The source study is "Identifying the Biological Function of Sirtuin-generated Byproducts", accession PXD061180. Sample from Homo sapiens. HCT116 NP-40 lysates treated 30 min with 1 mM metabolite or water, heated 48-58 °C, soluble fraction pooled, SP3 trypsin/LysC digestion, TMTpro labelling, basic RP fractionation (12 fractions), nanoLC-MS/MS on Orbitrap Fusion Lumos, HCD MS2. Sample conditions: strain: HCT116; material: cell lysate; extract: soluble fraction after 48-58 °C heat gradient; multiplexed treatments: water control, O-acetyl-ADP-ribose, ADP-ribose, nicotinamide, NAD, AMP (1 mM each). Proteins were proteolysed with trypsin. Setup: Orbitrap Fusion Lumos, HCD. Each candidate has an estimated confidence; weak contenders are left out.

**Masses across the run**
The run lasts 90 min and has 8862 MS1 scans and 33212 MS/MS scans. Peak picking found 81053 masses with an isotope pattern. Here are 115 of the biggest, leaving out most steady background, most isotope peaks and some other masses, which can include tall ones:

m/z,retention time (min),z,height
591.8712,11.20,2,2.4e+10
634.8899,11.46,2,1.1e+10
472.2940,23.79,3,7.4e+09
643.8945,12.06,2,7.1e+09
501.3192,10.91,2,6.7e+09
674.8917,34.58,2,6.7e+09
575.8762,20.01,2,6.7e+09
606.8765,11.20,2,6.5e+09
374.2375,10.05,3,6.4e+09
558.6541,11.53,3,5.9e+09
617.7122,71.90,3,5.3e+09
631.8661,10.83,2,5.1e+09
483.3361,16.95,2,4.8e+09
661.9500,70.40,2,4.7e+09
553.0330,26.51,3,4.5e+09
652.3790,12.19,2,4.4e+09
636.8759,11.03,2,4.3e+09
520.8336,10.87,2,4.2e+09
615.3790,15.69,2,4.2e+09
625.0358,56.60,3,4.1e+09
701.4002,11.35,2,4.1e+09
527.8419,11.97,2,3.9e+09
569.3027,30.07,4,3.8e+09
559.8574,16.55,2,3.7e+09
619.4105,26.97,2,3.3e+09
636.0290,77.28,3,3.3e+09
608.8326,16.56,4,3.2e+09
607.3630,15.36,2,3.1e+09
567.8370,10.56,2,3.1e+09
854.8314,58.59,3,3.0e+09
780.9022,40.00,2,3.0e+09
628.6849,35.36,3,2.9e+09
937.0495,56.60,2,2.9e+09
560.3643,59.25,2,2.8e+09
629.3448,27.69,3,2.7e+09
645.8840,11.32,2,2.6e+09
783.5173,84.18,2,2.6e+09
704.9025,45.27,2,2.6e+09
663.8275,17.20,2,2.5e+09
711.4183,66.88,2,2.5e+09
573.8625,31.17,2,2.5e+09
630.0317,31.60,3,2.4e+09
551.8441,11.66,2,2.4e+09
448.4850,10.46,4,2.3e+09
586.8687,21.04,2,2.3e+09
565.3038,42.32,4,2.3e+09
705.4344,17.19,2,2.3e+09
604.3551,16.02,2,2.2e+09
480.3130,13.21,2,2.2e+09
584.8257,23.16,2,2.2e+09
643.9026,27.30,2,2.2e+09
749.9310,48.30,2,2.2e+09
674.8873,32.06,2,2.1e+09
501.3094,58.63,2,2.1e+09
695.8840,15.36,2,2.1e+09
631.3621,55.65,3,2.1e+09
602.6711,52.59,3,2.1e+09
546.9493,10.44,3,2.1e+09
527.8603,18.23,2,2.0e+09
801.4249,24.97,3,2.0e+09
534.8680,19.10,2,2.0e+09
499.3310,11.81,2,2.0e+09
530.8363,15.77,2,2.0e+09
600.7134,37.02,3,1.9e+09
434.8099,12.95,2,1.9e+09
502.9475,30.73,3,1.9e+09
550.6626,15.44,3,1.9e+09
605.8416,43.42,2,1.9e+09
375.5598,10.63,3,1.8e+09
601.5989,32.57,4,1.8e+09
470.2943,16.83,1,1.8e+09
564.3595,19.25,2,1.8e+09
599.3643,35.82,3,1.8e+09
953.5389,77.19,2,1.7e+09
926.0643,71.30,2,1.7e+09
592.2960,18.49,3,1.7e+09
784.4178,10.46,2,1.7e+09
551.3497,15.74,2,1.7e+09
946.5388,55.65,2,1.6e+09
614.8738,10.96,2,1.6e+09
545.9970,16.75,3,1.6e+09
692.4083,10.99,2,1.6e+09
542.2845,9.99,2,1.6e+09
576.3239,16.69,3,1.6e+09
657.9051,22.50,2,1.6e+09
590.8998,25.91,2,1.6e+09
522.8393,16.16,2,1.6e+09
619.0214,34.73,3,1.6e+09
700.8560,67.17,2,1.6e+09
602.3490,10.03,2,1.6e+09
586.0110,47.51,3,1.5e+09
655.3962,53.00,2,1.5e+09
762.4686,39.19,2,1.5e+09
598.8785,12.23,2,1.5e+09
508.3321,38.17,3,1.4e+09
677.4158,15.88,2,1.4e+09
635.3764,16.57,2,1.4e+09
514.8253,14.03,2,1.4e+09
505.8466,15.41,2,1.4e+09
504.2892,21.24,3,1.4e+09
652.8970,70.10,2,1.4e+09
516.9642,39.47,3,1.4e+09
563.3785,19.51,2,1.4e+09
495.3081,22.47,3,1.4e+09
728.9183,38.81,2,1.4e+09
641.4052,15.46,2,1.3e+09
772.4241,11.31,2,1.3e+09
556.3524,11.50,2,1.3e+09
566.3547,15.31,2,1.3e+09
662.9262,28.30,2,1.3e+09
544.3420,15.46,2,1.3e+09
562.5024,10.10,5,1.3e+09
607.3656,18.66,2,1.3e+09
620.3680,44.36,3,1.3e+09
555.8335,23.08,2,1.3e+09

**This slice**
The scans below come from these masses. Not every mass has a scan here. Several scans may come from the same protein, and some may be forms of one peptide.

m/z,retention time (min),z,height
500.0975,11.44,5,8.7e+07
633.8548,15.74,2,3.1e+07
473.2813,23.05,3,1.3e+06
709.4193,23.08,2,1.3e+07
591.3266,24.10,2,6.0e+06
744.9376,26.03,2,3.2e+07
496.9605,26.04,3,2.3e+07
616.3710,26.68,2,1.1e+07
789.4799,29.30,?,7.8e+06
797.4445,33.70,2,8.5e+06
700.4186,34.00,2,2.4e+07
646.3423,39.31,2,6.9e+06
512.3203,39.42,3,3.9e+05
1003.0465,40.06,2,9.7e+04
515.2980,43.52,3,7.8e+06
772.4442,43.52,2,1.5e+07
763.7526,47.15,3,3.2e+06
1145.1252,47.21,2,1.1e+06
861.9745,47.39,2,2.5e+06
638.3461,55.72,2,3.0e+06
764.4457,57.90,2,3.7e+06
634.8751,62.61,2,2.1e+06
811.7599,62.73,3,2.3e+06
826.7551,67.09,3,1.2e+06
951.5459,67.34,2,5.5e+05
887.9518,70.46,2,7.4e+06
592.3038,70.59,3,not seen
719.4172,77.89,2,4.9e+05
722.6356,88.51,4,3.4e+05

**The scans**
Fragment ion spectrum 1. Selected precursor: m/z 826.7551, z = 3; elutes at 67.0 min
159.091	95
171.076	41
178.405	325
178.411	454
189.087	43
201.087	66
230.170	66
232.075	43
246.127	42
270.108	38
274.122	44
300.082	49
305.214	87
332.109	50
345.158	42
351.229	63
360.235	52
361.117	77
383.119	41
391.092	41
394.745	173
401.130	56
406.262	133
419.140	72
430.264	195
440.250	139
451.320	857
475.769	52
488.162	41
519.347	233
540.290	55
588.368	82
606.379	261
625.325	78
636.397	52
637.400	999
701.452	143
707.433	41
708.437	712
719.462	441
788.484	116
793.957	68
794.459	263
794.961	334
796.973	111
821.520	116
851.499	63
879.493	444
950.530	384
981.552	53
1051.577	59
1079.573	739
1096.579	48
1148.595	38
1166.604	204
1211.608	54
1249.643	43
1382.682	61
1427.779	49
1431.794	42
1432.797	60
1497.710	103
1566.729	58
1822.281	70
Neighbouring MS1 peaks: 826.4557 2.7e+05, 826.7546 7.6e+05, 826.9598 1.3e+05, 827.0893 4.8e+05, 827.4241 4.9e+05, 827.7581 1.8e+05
Likeliest peptide: [TMTpro]-TISLC[Carbamidomethyl]AESTDDC[Carbamidomethyl]LAWK[TMTpro] (confident)
Interpreted peaks: immonium W at 159.091 | int ST-H2O at 171.076 | int ST at 189.087 | int AE at 201.087 | int C[Carbamidomethyl]A at 232.075 | int LC[Carbamidomethyl]-CO at 246.127 | int LC[Carbamidomethyl] at 274.122 | cleaved tag at 305.214 | int TDD at 332.109 | int LC[Carbamidomethyl]A at 345.158 | int C[Carbamidomethyl]AE at 361.117 | int DDC[Carbamidomethyl] at 391.092 | b1 at 406.262 | int STDD at 419.140 | y1 at 451.320 | b2 at 519.347 | b3-H2O at 588.368 | b3 at 606.379 | y2 at 637.400 | b4-H2O at 701.452 | y3 at 708.437 | b4 at 719.462 | y4 at 821.520 | a5 at 851.499 | b5 at 879.493 | b6 at 950.530 | y5 at 981.552 | a7 at 1051.577 | b7 at 1079.573 | y6 at 1096.579 | b8-H2O at 1148.595 | b8 at 1166.604 | y7 at 1211.608 | b9-H2O at 1249.643 | b10 at 1382.682 | b11 at 1497.710

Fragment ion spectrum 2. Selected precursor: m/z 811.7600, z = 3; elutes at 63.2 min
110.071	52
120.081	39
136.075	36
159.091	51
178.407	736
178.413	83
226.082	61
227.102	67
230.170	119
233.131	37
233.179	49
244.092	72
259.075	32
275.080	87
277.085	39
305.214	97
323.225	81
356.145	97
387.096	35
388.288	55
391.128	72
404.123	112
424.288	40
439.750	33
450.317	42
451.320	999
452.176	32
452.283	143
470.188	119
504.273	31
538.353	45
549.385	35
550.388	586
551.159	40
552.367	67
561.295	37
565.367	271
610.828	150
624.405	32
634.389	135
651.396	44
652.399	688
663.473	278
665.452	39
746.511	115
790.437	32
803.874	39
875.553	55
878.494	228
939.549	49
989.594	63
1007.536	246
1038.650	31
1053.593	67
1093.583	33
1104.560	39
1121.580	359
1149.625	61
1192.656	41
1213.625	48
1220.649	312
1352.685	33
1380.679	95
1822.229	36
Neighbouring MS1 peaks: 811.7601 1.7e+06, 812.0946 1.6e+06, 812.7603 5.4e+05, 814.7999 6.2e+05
Likeliest peptide: [TMTpro]-FLSPEENVC[Carbamidomethyl]NEM[Oxidation]LVK[TMTpro] (confident)
Interpreted peaks: immonium F at 120.081 | int EN-H2O at 226.082 | int PE at 227.102 | int EN at 244.092 | int EM[Oxidation]-H2O at 259.075 | int C[Carbamidomethyl]N at 275.080 | int EM[Oxidation] at 277.085 | cleaved tag at 305.214 | int PEE at 356.145 | int NEM[Oxidation] at 391.128 | int C[Carbamidomethyl]NE at 404.123 | a1 at 424.288 | y1 at 451.320 | b1 at 452.283 | int PEEN at 470.188 | y2 at 550.388 | int C[Carbamidomethyl]NEM[Oxidation] at 551.159 | b2 at 565.367 | a3 at 624.405 | b3-H2O at 634.389 | b3 at 652.399 | y3 at 663.473 | y4-CH4SO at 746.511 | y5-CH4SO at 875.553 | b5 at 878.494 | y5 at 939.549 | y6-CH4SO at 989.594 | b6 at 1007.536 | y6 at 1053.593 | a7 at 1093.583 | b7-NH3 at 1104.560 | b7 at 1121.580 | y7-CH4SO at 1149.625 | a8 at 1192.656 | y7 at 1213.625 | b8 at 1220.649 | a9 at 1352.685 | b9 at 1380.679

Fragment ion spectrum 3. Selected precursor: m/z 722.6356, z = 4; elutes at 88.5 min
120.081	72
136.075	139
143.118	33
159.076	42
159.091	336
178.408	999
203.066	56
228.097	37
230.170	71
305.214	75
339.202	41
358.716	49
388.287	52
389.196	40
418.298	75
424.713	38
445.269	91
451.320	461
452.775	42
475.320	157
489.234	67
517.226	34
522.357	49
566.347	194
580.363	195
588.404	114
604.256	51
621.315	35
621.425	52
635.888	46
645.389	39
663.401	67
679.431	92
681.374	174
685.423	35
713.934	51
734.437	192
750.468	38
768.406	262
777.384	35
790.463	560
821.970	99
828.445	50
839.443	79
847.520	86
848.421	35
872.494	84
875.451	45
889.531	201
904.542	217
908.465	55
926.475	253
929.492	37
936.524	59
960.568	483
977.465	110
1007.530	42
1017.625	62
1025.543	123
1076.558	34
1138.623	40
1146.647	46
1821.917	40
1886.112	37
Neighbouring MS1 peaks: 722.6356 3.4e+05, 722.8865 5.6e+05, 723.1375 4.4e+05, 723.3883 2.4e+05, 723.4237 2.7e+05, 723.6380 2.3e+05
Likeliest peptide: [TMTpro]-LGISDVAWSSDSNLLVSASDDK[TMTpro] (confident)
Interpreted peaks: int SA at 159.076 | immonium W at 159.091 | int SD at 203.066 | cleaved tag at 305.214 | b1 at 418.298 | y1 at 451.320 | b2 at 475.320 | y2 at 566.347 | b3 at 588.404 | y3 at 681.374 | y4 at 768.406 | b5 at 790.463 | y5 at 839.443 | b6 at 889.531 | y6-H2O at 908.465 | y6 at 926.475 | b7 at 960.568 | y7-H2O at 1007.530 | y7 at 1025.543 | y8 at 1138.623 | b8 at 1146.647

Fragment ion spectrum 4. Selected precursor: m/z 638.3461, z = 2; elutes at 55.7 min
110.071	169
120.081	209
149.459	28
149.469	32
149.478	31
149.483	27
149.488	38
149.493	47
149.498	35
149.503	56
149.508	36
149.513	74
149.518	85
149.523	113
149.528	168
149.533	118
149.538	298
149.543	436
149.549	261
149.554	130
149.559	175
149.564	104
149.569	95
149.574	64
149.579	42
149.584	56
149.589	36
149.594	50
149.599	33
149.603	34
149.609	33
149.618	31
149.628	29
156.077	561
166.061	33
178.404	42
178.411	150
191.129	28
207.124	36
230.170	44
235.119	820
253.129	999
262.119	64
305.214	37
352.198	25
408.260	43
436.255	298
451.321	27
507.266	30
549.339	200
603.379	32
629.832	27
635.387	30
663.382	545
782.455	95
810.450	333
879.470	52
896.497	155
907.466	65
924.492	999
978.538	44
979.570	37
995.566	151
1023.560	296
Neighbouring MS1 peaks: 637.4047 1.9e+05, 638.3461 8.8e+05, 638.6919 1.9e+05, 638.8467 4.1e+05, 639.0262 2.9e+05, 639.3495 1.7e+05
Likeliest peptide: [TMTpro]-MLNFNVPH (confident)
Interpreted peaks: immonium H at 110.071 | immonium F at 120.081 | y1 at 156.077 | y2-H2O at 235.119 | y2 at 253.129 | int NF at 262.119 | cleaved tag at 305.214 | y3 at 352.198 | a1 at 408.260 | b1 at 436.255 | b2 at 549.339 | prec-NH3^2 at 629.832 | a3 at 635.387 | b3 at 663.382 | a4 at 782.455 | b4 at 810.450 | a5 at 896.497 | b5-NH3 at 907.466 | b5 at 924.492 | a6 at 995.566 | b6 at 1023.560

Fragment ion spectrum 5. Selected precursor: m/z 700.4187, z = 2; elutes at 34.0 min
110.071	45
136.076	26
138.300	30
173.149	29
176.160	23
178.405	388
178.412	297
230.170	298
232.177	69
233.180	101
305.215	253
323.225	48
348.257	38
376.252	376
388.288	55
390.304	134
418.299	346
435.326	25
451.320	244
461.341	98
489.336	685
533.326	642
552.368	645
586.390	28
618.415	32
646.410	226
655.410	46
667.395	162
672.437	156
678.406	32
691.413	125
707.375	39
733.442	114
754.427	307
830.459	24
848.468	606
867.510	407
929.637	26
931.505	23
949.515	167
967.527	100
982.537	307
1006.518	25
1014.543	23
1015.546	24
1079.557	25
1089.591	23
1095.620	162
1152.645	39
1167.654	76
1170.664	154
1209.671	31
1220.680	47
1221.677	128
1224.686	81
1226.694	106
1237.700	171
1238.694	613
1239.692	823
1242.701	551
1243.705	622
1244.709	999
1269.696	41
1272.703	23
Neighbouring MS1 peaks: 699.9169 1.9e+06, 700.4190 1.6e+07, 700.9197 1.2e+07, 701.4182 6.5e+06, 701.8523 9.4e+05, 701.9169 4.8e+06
Likeliest peptide: [TMTpro]-LDLSDTK[TMTpro] (confident)
Interpreted peaks: cleaved tag at 305.215 | a1 at 390.304 | b1 at 418.299 | y1 at 451.320 | b2 at 533.326 | y2 at 552.368 | a3 at 618.415 | b3 at 646.410 | y3 at 667.395 | prec-H2O^2 at 691.413 | b4 at 733.442 | y4 at 754.427 | b5-H2O at 830.459 | b5 at 848.468 | y5 at 867.510 | b6-H2O at 931.505 | b6 at 949.515 | y6 at 982.537

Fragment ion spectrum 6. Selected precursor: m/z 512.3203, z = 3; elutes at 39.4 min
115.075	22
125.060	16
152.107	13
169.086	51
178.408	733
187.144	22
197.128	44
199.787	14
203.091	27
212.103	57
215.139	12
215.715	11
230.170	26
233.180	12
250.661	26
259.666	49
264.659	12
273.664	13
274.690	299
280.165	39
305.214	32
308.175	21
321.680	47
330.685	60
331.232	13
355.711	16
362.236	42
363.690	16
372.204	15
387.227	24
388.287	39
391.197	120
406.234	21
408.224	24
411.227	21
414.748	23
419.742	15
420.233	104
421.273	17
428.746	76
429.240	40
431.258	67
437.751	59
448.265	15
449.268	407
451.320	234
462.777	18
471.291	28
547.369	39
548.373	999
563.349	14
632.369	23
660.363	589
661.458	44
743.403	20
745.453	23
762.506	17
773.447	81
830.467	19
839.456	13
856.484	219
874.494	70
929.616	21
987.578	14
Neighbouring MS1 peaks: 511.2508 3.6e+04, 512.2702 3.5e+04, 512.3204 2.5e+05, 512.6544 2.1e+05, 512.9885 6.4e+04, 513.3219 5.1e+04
Likeliest peptide: [TMTpro]-GSPNLTLPK[TMTpro] (confident)
Interpreted peaks: int LT-CO at 187.144 | int LT-H2O at 197.128 | int PN at 212.103 | int LT at 215.139 | y2^2 at 274.690 | cleaved tag at 305.214 | y3^2 at 331.232 | b1 at 362.236 | a2 at 421.273 | b2-H2O at 431.258 | b2 at 449.268 | y1 at 451.320 | y2 at 548.373 | a4 at 632.369 | b4 at 660.363 | y3 at 661.458 | a5 at 745.453 | y4 at 762.506 | b5 at 773.447 | b6-H2O at 856.484 | b6 at 874.494 | b7 at 987.578

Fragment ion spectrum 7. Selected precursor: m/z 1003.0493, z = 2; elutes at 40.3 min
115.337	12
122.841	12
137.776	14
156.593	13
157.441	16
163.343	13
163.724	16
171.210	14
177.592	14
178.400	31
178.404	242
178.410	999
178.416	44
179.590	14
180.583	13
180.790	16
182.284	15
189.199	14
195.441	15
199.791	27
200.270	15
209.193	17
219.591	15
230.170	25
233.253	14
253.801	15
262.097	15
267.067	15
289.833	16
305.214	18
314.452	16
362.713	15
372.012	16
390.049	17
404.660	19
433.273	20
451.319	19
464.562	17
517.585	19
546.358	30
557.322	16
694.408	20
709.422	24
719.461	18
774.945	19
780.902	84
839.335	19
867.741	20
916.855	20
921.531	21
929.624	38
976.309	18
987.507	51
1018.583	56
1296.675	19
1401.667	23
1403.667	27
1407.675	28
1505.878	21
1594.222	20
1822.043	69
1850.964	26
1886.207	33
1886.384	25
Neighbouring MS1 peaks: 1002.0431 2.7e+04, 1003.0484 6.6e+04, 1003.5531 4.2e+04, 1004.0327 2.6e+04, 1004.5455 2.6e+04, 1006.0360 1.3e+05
Likeliest peptide: [TMTpro]-QLYYDPNIENK[TMTpro] (fairly confident)
Interpreted peaks: cleaved tag at 305.214 | b1 at 433.273 | y1 at 451.319 | b2 at 546.358 | y3 at 694.408 | b3 at 709.422 | y5 at 921.531 | b5 at 987.507 | y6 at 1018.583 | y8 at 1296.675

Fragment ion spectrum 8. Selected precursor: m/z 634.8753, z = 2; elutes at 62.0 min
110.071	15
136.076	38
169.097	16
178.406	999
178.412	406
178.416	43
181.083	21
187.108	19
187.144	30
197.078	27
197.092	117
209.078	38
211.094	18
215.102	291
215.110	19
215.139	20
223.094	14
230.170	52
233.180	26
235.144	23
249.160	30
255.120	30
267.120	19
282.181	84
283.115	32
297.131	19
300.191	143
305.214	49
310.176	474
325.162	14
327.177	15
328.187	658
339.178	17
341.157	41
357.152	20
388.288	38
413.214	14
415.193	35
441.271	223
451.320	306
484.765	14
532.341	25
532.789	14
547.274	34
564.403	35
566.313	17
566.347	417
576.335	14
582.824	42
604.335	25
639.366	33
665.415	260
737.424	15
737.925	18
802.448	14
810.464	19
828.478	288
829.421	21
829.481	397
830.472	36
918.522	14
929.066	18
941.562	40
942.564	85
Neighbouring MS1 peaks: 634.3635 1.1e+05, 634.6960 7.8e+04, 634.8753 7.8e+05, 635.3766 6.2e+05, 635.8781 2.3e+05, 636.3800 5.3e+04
Likeliest peptide: [Acetyl]-ATLIYVDK[TMTpro] (confident)
Interpreted peaks: immonium Y at 136.076 | a2 at 187.108 | int TL-CO at 187.144 | b2-H2O at 197.092 | b2 at 215.102 | int TL at 215.139 | a3 at 300.191 | cleaved tag at 305.214 | b3-H2O at 310.176 | b3 at 328.187 | b4 at 441.271 | y1 at 451.320 | y2 at 566.347 | a5 at 576.335 | b5 at 604.335 | y3 at 665.415 | y4-H2O at 810.464 | y4 at 828.478 | y5 at 941.562

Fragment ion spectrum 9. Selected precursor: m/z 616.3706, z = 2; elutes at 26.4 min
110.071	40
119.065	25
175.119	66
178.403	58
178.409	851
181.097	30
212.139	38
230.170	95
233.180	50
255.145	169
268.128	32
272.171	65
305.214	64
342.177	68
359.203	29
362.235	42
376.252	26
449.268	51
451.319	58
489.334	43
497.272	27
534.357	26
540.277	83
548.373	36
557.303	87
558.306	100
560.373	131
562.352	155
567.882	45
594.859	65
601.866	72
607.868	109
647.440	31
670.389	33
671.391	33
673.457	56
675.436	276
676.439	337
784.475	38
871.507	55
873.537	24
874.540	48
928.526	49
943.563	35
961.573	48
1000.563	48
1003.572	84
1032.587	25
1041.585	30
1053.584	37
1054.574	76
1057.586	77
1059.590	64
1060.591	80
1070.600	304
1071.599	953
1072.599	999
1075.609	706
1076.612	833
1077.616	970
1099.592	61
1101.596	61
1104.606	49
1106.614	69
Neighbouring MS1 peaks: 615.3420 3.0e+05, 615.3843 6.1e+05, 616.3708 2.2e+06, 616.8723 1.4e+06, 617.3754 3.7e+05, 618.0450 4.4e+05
Likeliest peptide: [TMTpro]-GSLLPTSPR (fairly confident)
Interpreted peaks: y1 at 175.119 | y2-NH3 at 255.145 | y2 at 272.171 | cleaved tag at 305.214 | y3-NH3 at 342.177 | y3 at 359.203 | b1 at 362.235 | b2 at 449.268 | a3 at 534.357 | y5-NH3 at 540.277 | y5 at 557.303 | b3 at 562.352 | a4 at 647.440 | y6 at 670.389 | b4 at 675.436 | b6 at 873.537

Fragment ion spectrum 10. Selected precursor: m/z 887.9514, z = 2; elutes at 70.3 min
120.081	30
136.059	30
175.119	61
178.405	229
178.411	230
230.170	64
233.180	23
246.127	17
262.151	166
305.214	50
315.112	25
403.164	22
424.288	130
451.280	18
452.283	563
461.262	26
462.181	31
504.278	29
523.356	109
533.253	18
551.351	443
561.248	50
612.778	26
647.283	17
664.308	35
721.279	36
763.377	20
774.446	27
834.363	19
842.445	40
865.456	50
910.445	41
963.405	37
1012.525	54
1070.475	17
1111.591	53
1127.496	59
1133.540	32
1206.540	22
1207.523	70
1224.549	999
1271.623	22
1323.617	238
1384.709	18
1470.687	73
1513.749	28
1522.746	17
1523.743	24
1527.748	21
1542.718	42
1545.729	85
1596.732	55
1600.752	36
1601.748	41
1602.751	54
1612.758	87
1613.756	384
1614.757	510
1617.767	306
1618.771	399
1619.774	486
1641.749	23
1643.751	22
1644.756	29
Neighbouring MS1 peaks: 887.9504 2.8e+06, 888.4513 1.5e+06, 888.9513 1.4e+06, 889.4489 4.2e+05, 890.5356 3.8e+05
Likeliest peptide: [TMTpro]-FVPGC[Carbamidomethyl]FVC[Carbamidomethyl]LESR (confident)
Interpreted peaks: immonium F at 120.081 | y1 at 175.119 | y2 at 262.151 | cleaved tag at 305.214 | int PGC[Carbamidomethyl] at 315.112 | int C[Carbamidomethyl]LE at 403.164 | a1 at 424.288 | b1 at 452.283 | int PGC[Carbamidomethyl]F at 462.181 | y4 at 504.278 | a2 at 523.356 | b2 at 551.351 | int PGC[Carbamidomethyl]FV at 561.248 | y10^2 at 612.778 | y5-NH3 at 647.283 | y5 at 664.308 | int PGC[Carbamidomethyl]FVC[Carbamidomethyl] at 721.279 | y6 at 763.377 | b5 at 865.456 | y7 at 910.445 | b6 at 1012.525 | y8 at 1070.475 | b7 at 1111.591 | y9 at 1127.496 | y10-H2O at 1206.540 | y10-NH3 at 1207.523 | y10 at 1224.549 | b8 at 1271.623 | y11 at 1323.617 | b9 at 1384.709 | b10 at 1513.749

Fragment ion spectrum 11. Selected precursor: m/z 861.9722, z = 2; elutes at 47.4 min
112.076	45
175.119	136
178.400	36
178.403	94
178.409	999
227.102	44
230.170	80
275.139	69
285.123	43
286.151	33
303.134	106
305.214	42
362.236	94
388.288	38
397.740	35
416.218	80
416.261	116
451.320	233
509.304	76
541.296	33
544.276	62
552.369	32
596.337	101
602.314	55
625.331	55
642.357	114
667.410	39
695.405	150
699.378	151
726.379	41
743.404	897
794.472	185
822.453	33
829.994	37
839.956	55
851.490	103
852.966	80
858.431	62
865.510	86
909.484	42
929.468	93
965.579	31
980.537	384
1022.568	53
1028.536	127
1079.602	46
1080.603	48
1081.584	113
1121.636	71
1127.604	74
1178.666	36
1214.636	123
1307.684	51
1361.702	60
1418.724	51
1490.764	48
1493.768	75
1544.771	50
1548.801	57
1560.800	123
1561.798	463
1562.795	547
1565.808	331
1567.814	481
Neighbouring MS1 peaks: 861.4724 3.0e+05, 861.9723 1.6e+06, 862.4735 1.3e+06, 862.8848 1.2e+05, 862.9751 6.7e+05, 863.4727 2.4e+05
Likeliest peptide: [TMTpro]-GFSVVADTPELQR (confident)
Interpreted peaks: y1 at 175.119 | y2-NH3 at 286.151 | cleaved tag at 305.214 | b1 at 362.236 | y3 at 416.261 | b2 at 509.304 | b3 at 596.337 | y5-NH3 at 625.331 | y5 at 642.357 | a4 at 667.410 | b4 at 695.405 | y6-NH3 at 726.379 | y6 at 743.404 | b5 at 794.472 | prec-H2O^2 at 852.966 | y7 at 858.431 | b6 at 865.510 | y8 at 929.468 | b7 at 980.537 | y9 at 1028.536 | b8 at 1081.584 | y10 at 1127.604 | y11 at 1214.636 | b10 at 1307.684 | y12 at 1361.702

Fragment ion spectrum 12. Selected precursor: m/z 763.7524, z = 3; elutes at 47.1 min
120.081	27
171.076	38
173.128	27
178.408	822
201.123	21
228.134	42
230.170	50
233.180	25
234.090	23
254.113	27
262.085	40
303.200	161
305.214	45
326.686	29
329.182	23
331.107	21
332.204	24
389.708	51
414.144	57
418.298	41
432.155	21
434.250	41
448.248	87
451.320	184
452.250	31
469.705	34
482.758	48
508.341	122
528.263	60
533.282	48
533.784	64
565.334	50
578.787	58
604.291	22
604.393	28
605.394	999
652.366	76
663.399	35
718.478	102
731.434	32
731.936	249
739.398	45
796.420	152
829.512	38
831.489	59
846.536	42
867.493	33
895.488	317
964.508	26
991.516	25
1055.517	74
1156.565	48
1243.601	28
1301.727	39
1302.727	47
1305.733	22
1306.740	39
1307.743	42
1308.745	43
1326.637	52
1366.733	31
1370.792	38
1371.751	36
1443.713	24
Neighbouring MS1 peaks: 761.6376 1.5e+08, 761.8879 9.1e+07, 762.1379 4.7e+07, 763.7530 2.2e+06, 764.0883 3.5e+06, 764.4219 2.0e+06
Likeliest peptide: [TMTpro]-M[Oxidation]LSSGVC[Carbamidomethyl]TSTVQLPGK[TMTpro] (confident)
Interpreted peaks: int LS-CO at 173.128 | int LS at 201.123 | int VQ at 228.134 | int C[Carbamidomethyl]T-CO at 234.090 | int C[Carbamidomethyl]T at 262.085 | y3^2 at 303.200 | cleaved tag at 305.214 | int TVQ at 329.182 | y1 at 451.320 | b1 at 452.250 | y2 at 508.341 | b2 at 565.334 | y3 at 605.394 | b3 at 652.366 | y4 at 718.478 | b4 at 739.398 | b5 at 796.420 | y5-NH3 at 829.512 | b6-CH4SO at 831.489 | y5 at 846.536 | a6 at 867.493 | b6 at 895.488 | b7-CH4SO at 991.516 | b7 at 1055.517 | b8 at 1156.565 | b9 at 1243.601 | b10-H2O at 1326.637 | b11 at 1443.713

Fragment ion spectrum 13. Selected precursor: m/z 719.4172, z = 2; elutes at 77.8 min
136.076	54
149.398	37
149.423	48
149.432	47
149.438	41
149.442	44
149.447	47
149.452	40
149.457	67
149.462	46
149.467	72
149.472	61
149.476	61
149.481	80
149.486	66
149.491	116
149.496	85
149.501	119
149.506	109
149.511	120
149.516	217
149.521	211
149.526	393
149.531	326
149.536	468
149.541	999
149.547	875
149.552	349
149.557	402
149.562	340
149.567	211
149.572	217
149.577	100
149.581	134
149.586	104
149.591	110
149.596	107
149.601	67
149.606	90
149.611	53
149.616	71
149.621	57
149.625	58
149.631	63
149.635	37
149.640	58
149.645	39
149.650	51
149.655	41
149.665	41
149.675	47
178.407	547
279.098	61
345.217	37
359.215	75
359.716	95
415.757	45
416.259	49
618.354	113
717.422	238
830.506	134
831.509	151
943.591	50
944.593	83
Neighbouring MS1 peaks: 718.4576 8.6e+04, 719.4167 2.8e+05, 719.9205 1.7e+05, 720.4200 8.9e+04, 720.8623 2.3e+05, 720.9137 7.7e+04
Likeliest peptide: [TMTpro]-GAQGVILVYDV (tentative)
Interpreted peaks: immonium Y at 136.076 | b4 at 618.354 | b5 at 717.422 | b6 at 830.506 | b7 at 943.591

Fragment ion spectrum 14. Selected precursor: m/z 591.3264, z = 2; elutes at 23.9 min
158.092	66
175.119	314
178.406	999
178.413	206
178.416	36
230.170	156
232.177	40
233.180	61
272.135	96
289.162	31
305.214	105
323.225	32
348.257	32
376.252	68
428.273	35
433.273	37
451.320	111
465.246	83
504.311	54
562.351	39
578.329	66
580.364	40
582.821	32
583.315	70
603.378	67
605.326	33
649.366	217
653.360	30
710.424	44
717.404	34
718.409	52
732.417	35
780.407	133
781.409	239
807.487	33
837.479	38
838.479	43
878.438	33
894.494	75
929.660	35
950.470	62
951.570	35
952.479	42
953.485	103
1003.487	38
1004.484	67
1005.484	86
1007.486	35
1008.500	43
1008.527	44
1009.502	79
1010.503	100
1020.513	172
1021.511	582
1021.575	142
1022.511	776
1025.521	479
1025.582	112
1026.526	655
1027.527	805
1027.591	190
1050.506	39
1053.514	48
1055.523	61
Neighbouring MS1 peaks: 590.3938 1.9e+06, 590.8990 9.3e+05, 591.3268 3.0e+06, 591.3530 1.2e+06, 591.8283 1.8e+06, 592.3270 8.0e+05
Likeliest peptide: [TMTpro]-C[Carbamidomethyl]LAMINR (fairly confident)
Interpreted peaks: y1-NH3 at 158.092 | y1 at 175.119 | y2-NH3 at 272.135 | y2 at 289.162 | cleaved tag at 305.214 | b1 at 465.246 | b2 at 578.329 | b3 at 649.366 | y6 at 717.404 | b4 at 780.407

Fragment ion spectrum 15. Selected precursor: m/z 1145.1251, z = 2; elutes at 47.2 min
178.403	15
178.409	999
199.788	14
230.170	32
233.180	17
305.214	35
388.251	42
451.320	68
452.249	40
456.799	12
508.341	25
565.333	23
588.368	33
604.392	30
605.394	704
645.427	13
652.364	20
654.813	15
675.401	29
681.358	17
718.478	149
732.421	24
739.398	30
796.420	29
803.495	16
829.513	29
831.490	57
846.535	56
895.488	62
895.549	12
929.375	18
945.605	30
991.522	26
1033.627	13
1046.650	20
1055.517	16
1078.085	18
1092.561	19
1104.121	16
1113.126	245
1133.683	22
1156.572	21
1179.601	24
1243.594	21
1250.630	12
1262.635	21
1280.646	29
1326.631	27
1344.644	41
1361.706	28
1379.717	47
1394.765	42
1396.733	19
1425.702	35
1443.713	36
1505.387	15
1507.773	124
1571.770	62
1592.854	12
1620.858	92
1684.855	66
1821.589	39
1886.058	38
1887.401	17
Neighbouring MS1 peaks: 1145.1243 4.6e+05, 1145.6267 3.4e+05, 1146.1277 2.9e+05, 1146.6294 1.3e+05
Same neutral mass as scan 12, in a different charge state and at about the same time. The peaks in common include that scan's b8, b9, b11, y1, y2, y3, y4 and y5.
Likeliest peptide: [TMTpro]-M[Oxidation]LSSGVC[Carbamidomethyl]TSTVQLPGK[TMTpro] (confident)
Interpreted peaks: cleaved tag at 305.214 | y1 at 451.320 | b1 at 452.249 | y2 at 508.341 | b2 at 565.333 | y3-NH3 at 588.368 | y3 at 605.394 | b3 at 652.364 | b4-CH4SO at 675.401 | y4 at 718.478 | b5-CH4SO at 732.421 | b4 at 739.398 | b5 at 796.420 | y5-NH3 at 829.513 | b6-CH4SO at 831.490 | y5 at 846.535 | b6 at 895.488 | y6 at 945.605 | b7-CH4SO at 991.522 | y7 at 1046.650 | b7 at 1055.517 | b8-CH4SO at 1092.561 | prec-CH4SO^2 at 1113.126 | y8 at 1133.683 | b8 at 1156.572 | b9-CH4SO at 1179.601 | b9 at 1243.594 | b10-CH4SO at 1280.646 | b10-H2O at 1326.631 | b10 at 1344.644 | b11-CH4SO at 1379.717 | y10 at 1394.765 | b11-H2O at 1425.702 | b11 at 1443.713 | b12-CH4SO at 1507.773 | b12 at 1571.770 | y13-NH3 at 1620.858 | b13 at 1684.855

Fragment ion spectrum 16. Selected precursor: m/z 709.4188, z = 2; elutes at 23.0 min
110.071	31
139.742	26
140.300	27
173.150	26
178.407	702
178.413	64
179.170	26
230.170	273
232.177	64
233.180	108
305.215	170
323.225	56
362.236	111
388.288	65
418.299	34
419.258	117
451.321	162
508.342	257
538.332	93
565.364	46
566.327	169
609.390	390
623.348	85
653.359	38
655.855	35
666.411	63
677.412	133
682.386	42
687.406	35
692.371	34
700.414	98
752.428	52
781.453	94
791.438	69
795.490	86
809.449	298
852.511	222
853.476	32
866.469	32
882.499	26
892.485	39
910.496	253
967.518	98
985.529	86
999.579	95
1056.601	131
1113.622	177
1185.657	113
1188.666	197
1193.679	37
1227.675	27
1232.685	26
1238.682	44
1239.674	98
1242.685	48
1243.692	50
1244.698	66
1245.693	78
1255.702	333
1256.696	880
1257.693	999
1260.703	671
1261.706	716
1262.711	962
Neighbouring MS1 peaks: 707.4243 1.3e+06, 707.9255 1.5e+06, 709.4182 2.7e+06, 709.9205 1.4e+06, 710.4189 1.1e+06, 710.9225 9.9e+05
Likeliest peptide: [TMTpro]-NFSVTGGK[TMTpro] (confident)
Interpreted peaks: cleaved tag at 305.215 | b1 at 419.258 | y1 at 451.321 | y2 at 508.342 | a2 at 538.332 | y3 at 565.364 | b2 at 566.327 | b3 at 653.359 | y4 at 666.411 | prec-H2O^2 at 700.414 | b4 at 752.428 | y6 at 852.511 | b5 at 853.476 | a6 at 882.499 | b6-H2O at 892.485 | b6 at 910.496 | b7 at 967.518 | y7 at 999.579

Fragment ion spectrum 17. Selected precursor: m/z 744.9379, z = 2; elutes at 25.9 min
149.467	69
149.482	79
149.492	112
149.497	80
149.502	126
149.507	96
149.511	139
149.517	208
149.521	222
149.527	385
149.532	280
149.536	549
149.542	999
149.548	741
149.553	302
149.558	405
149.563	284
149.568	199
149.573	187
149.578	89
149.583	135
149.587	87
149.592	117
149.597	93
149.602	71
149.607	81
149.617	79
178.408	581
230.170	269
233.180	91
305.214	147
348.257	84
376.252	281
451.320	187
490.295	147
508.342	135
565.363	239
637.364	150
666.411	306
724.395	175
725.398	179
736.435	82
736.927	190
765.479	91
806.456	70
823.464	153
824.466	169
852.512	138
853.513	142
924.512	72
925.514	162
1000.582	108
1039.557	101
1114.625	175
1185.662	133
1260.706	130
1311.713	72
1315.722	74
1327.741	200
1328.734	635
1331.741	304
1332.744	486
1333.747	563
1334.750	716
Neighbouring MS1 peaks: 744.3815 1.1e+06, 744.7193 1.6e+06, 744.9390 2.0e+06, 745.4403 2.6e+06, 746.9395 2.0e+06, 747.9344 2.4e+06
Against scan 16, this peptide measures about 71.04 Da heavier. The peaks in common include that scan's y1, y2, y3, y4 and y6. Moved by the same mass: scan 16's b1 to 490.295 (b2 here), b2 to 637.364 (b3 here), b3 to 724.395 (b4 here), b4 to 823.464 (b5 here), b5 to 924.512 (b6 here).
Likeliest peptide: [TMTpro]-ANFSVTGGK[TMTpro] (confident)
Interpreted peaks: cleaved tag at 305.214 | a1 at 348.257 | b1 at 376.252 | y1 at 451.320 | b2 at 490.295 | y2 at 508.342 | y3 at 565.363 | b3 at 637.364 | y4 at 666.411 | b4 at 724.395 | y5 at 765.479 | b5 at 823.464 | y6 at 852.512 | y6+i at 853.513 | b6 at 924.512

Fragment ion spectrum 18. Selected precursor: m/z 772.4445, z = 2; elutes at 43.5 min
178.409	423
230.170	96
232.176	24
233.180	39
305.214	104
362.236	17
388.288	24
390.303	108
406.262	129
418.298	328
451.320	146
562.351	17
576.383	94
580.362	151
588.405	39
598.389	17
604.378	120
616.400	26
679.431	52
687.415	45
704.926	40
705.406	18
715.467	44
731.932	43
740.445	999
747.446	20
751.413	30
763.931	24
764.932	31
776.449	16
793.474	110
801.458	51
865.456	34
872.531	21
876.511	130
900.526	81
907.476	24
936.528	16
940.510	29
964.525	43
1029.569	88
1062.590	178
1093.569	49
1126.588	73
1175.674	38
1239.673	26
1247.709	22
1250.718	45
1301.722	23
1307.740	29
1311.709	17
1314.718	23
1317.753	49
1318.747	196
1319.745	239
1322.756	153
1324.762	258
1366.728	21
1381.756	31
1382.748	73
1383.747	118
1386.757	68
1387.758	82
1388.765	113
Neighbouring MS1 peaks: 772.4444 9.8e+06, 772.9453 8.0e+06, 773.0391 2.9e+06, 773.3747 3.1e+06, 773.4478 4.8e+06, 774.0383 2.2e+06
Likeliest peptide: [TMTpro]-LWM[Oxidation]NVEK[TMTpro] (confident)
Interpreted peaks: cleaved tag at 305.214 | a1 at 390.303 | b1 at 418.298 | y1 at 451.320 | y2-H2O at 562.351 | a2 at 576.383 | y2 at 580.362 | b2 at 604.378 | y3 at 679.431 | b3-CH4SO at 687.415 | prec-CH4SO^2 at 740.445 | b3 at 751.413 | prec-NH3^2 at 763.931 | y4-NH3 at 776.449 | y4 at 793.474 | b4-CH4SO at 801.458 | b4 at 865.456 | y5-CH4SO at 876.511 | b5-CH4SO at 900.526 | a5 at 936.528 | y5 at 940.510 | b5 at 964.525 | b6-CH4SO at 1029.569 | y6-CH4SO at 1062.590 | b6 at 1093.569 | y6 at 1126.588

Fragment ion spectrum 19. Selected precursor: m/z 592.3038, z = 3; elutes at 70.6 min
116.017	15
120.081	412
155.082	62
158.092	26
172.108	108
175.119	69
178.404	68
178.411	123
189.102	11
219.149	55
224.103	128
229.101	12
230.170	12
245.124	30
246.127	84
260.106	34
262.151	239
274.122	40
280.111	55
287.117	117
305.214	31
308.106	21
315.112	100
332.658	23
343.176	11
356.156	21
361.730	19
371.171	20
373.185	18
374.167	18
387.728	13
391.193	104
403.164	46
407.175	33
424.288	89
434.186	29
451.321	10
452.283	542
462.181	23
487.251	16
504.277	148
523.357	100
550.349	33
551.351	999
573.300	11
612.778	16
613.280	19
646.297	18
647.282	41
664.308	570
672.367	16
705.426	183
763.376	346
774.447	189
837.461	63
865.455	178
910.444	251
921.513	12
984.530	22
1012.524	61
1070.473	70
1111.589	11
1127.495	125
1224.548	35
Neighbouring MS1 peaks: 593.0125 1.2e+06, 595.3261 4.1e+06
The same neutral mass as scan 10, in a different charge state and at about the same time. Shared peaks include that scan's y4, y5, y6, y7, y8, y9, y10 and y10^2.
Likeliest peptide: [TMTpro]-FVPGC[Carbamidomethyl]FVC[Carbamidomethyl]LESR (confident)
Interpreted peaks: immonium F at 120.081 | int PG at 155.082 | y1-NH3 at 158.092 | y1 at 175.119 | y2-NH3 at 245.124 | int C[Carbamidomethyl]L-CO at 246.127 | int VC[Carbamidomethyl] at 260.106 | y2 at 262.151 | int C[Carbamidomethyl]L at 274.122 | int C[Carbamidomethyl]F-CO at 280.111 | cleaved tag at 305.214 | int C[Carbamidomethyl]F at 308.106 | int PGC[Carbamidomethyl] at 315.112 | y5^2 at 332.658 | y3-H2O at 373.185 | y3-NH3 at 374.167 | y3 at 391.193 | int C[Carbamidomethyl]LE at 403.164 | int C[Carbamidomethyl]FV at 407.175 | a1 at 424.288 | b1 at 452.283 | int PGC[Carbamidomethyl]F at 462.181 | y4-NH3 at 487.251 | y4 at 504.277 | a2 at 523.357 | b2 at 551.351 | y10^2 at 612.778 | y10^2+i at 613.280 | y5-H2O at 646.297 | y5-NH3 at 647.282 | y5 at 664.308 | b4 at 705.426 | y6 at 763.376 | a5 at 837.461 | b5 at 865.455 | y7 at 910.444 | a6 at 984.530 | b6 at 1012.524 | y8 at 1070.473 | b7 at 1111.589 | y9 at 1127.495 | y10 at 1224.548

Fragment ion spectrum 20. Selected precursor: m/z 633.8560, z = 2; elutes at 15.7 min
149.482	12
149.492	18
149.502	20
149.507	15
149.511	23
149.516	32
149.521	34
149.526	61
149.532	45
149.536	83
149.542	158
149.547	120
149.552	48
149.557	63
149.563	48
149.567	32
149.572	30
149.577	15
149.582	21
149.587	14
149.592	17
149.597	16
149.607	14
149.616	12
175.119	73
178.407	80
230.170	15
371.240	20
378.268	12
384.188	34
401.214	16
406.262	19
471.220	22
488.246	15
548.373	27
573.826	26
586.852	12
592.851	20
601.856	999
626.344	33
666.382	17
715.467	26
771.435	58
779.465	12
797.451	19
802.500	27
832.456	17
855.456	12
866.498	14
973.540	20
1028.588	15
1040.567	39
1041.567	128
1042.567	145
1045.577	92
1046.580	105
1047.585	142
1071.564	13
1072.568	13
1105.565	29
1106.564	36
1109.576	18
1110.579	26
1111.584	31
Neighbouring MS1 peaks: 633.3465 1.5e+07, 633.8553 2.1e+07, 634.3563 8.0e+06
Likeliest peptide: [TMTpro]-TM[Oxidation]IISPER (fairly confident)
Interpreted peaks: y1 at 175.119 | a1 at 378.268 | y3-NH3 at 384.188 | y3 at 401.214 | b1 at 406.262 | y4-NH3 at 471.220 | y4 at 488.246 | prec-CH4SO^2 at 601.856 | b3 at 666.382 | b4-CH4SO at 715.467 | b4 at 779.465 | y7-CH4SO at 797.451 | b5-CH4SO at 802.500 | b5 at 866.498 | b7-CH4SO at 1028.588

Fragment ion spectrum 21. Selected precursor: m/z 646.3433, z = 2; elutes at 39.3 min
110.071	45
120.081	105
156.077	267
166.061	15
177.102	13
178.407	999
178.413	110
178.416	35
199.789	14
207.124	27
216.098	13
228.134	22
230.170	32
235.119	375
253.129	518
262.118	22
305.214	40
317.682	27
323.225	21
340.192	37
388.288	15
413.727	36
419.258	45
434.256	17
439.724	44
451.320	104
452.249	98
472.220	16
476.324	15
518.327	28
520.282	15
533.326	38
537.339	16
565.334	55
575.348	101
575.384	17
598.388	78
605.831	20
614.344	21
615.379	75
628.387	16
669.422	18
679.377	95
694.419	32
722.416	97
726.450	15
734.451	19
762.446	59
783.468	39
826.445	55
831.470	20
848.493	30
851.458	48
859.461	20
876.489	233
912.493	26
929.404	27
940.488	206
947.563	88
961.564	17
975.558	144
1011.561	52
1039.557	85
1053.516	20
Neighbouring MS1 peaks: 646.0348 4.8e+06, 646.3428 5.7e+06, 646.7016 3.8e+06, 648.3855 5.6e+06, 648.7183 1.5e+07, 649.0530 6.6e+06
Against scan 4, this peptide measures about 15.99 Da heavier. Recurring here: that scan's y1 and y2. Shifted by that mass: scan 4's b1 to 452.249, b2 to 565.334, b3 to 679.377, b4 to 826.445, b5 to 940.488.
Likeliest peptide: [TMTpro]-M[Oxidation]LNFNVPH (confident)
Interpreted peaks: immonium H at 110.071 | immonium F at 120.081 | y1 at 156.077 | y2-H2O at 235.119 | y2 at 253.129 | cleaved tag at 305.214 | b1 at 452.249 | a2 at 537.339 | b2 at 565.334 | prec-CH4SO^2 at 614.344 | b3-CH4SO at 615.379 | b3 at 679.377 | b4-CH4SO at 762.446 | b4 at 826.445 | b5-CH4SO at 876.489 | a5 at 912.493 | b5 at 940.488 | b6-CH4SO at 975.558 | a6 at 1011.561 | b6 at 1039.557

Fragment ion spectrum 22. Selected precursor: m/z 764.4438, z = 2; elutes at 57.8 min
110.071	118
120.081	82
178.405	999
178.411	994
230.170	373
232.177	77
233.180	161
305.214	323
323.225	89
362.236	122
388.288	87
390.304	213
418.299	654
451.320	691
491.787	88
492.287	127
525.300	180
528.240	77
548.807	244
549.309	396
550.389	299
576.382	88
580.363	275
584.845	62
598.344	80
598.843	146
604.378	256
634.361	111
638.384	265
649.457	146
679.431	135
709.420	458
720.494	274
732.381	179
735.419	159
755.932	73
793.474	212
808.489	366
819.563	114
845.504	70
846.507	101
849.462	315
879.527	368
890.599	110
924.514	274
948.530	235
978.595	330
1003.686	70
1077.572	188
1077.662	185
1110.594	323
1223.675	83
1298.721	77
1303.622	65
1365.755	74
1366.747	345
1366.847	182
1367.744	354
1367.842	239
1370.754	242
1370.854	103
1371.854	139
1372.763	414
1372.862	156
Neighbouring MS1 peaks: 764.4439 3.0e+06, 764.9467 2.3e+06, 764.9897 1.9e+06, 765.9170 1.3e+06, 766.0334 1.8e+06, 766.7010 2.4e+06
Against scan 18, this peptide measures about 16.00 Da lighter. Shared peaks include that scan's b1, b2, y1, y2, y3 and y4. Moved by the same mass: scan 18's b3 to 735.419, b4 to 849.462, b5 to 948.530, b6 to 1077.572, y5 to 924.514.
Likeliest peptide: [TMTpro]-LWMNVEK[TMTpro] (confident)
Interpreted peaks: cleaved tag at 305.214 | a1 at 390.304 | b1 at 418.299 | y1 at 451.320 | a2 at 576.382 | y2 at 580.363 | b2 at 604.378 | y3 at 679.431 | b3 at 735.419 | prec-NH3^2 at 755.932 | y4 at 793.474 | b4 at 849.462 | y5 at 924.514 | b5 at 948.530 | b6 at 1077.572 | y6 at 1110.594

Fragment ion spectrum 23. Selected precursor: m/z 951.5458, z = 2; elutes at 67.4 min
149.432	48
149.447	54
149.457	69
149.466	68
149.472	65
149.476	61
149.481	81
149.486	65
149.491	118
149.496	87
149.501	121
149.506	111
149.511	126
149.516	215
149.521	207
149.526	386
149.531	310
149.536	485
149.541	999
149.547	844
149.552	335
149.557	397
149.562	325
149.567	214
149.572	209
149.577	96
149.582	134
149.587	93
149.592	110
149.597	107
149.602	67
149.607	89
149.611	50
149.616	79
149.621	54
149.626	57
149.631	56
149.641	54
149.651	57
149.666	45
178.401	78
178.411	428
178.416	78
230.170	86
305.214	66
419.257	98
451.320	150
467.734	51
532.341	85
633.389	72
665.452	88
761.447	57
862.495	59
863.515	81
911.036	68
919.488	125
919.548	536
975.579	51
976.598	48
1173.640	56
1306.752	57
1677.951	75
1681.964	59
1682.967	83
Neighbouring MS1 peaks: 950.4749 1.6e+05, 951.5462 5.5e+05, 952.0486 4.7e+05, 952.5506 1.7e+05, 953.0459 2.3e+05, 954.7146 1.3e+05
Likeliest peptide: [TMTpro]-NITQTLM[Oxidation]DTLK[TMTpro] (fairly confident)
Interpreted peaks: cleaved tag at 305.214 | b1 at 419.257 | y1 at 451.320 | b2 at 532.341 | b3 at 633.389 | y3 at 665.452 | b4 at 761.447 | b5 at 862.495 | y5-CH4SO at 863.515 | prec-CH4SO^2 at 919.548 | b6 at 975.579 | y6-CH4SO at 976.598 | b8-CH4SO at 1173.640 | y9-CH4SO at 1306.752

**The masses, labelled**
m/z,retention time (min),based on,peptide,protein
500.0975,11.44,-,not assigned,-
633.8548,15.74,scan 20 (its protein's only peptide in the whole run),[TMTpro]-TM[Oxidation]IISPER,SF3B1 (rests on one peptide)
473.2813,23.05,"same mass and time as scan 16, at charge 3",[TMTpro]-NFSVTGGK[TMTpro],WDR5 (or a close relative)
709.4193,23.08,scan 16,[TMTpro]-NFSVTGGK[TMTpro],WDR5 (or a close relative)
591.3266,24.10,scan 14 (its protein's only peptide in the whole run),[TMTpro]-C[Carbamidomethyl]LAMINR,ELP2 (rests on one peptide)
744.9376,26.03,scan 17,[TMTpro]-ANFSVTGGK[TMTpro],WDR5 (or a close relative)
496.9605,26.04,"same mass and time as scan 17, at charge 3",[TMTpro]-ANFSVTGGK[TMTpro],WDR5 (or a close relative)
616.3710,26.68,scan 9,[TMTpro]-GSLLPTSPR,BRD8 (or a close relative)
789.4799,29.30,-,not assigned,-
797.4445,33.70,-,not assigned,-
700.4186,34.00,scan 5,[TMTpro]-LDLSDTK[TMTpro],RDH11 (or a close relative)
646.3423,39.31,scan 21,[TMTpro]-M[Oxidation]LNFNVPH,SCFD1
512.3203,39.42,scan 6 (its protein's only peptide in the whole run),[TMTpro]-GSPNLTLPK[TMTpro],PTPN13 (rests on one peptide)
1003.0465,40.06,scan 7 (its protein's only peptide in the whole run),[TMTpro]-QLYYDPNIENK[TMTpro],IPO13 (rests on one peptide)
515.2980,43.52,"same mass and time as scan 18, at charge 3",[TMTpro]-LWM[Oxidation]NVEK[TMTpro],CDCP1
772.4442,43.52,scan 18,[TMTpro]-LWM[Oxidation]NVEK[TMTpro],CDCP1
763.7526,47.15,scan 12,[TMTpro]-M[Oxidation]LSSGVC[Carbamidomethyl]TSTVQLPGK[TMTpro],RDH11
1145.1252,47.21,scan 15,[TMTpro]-M[Oxidation]LSSGVC[Carbamidomethyl]TSTVQLPGK[TMTpro],RDH11
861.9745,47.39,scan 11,[TMTpro]-GFSVVADTPELQR,LASP1
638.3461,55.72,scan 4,[TMTpro]-MLNFNVPH,SCFD1
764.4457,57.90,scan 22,[TMTpro]-LWMNVEK[TMTpro],CDCP1
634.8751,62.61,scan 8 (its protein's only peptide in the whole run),[Acetyl]-ATLIYVDK[TMTpro],PTTG1 (or a close relative) (rests on one peptide)
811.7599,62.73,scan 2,[TMTpro]-FLSPEENVC[Carbamidomethyl]NEM[Oxidation]LVK[TMTpro],ATP13A3
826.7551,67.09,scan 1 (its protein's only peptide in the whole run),[TMTpro]-TISLC[Carbamidomethyl]AESTDDC[Carbamidomethyl]LAWK[TMTpro],PLEKHB2 (rests on one peptide)
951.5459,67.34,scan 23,[TMTpro]-NITQTLM[Oxidation]DTLK[TMTpro],RAB3GAP2
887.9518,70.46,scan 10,[TMTpro]-FVPGC[Carbamidomethyl]FVC[Carbamidomethyl]LESR,CDCP1
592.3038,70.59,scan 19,[TMTpro]-FVPGC[Carbamidomethyl]FVC[Carbamidomethyl]LESR,CDCP1
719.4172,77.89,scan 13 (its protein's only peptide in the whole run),[TMTpro]-GAQGVILVYDV (uncertain),"RAB18, if the peptide is right (rests on one peptide)"
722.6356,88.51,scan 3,[TMTpro]-LGISDVAWSSDSNLLVSASDDK[TMTpro],WDR5

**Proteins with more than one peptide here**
- Scans 3, 16 and 17: 3 peptides of WD repeat-containing protein 5 (WDR5, P61964). These scans cover residues 88-109 and 264-272 of its 334 residues. 2 of the peptides could also come from a close relative.
- Scans 5, 12 and 15: 2 peptides of Retinol dehydrogenase 11 (RDH11, Q8TC12). These scans cover residues 27-42 and 99-105 of its 318 residues. 1 of the peptides could also come from a close relative.
- Scans 10, 18, 19 and 22: 2 peptides of CUB domain-containing protein 1 (CDCP1, Q9H5V8). These scans cover residues 370-381 and 407-413 of its 836 residues.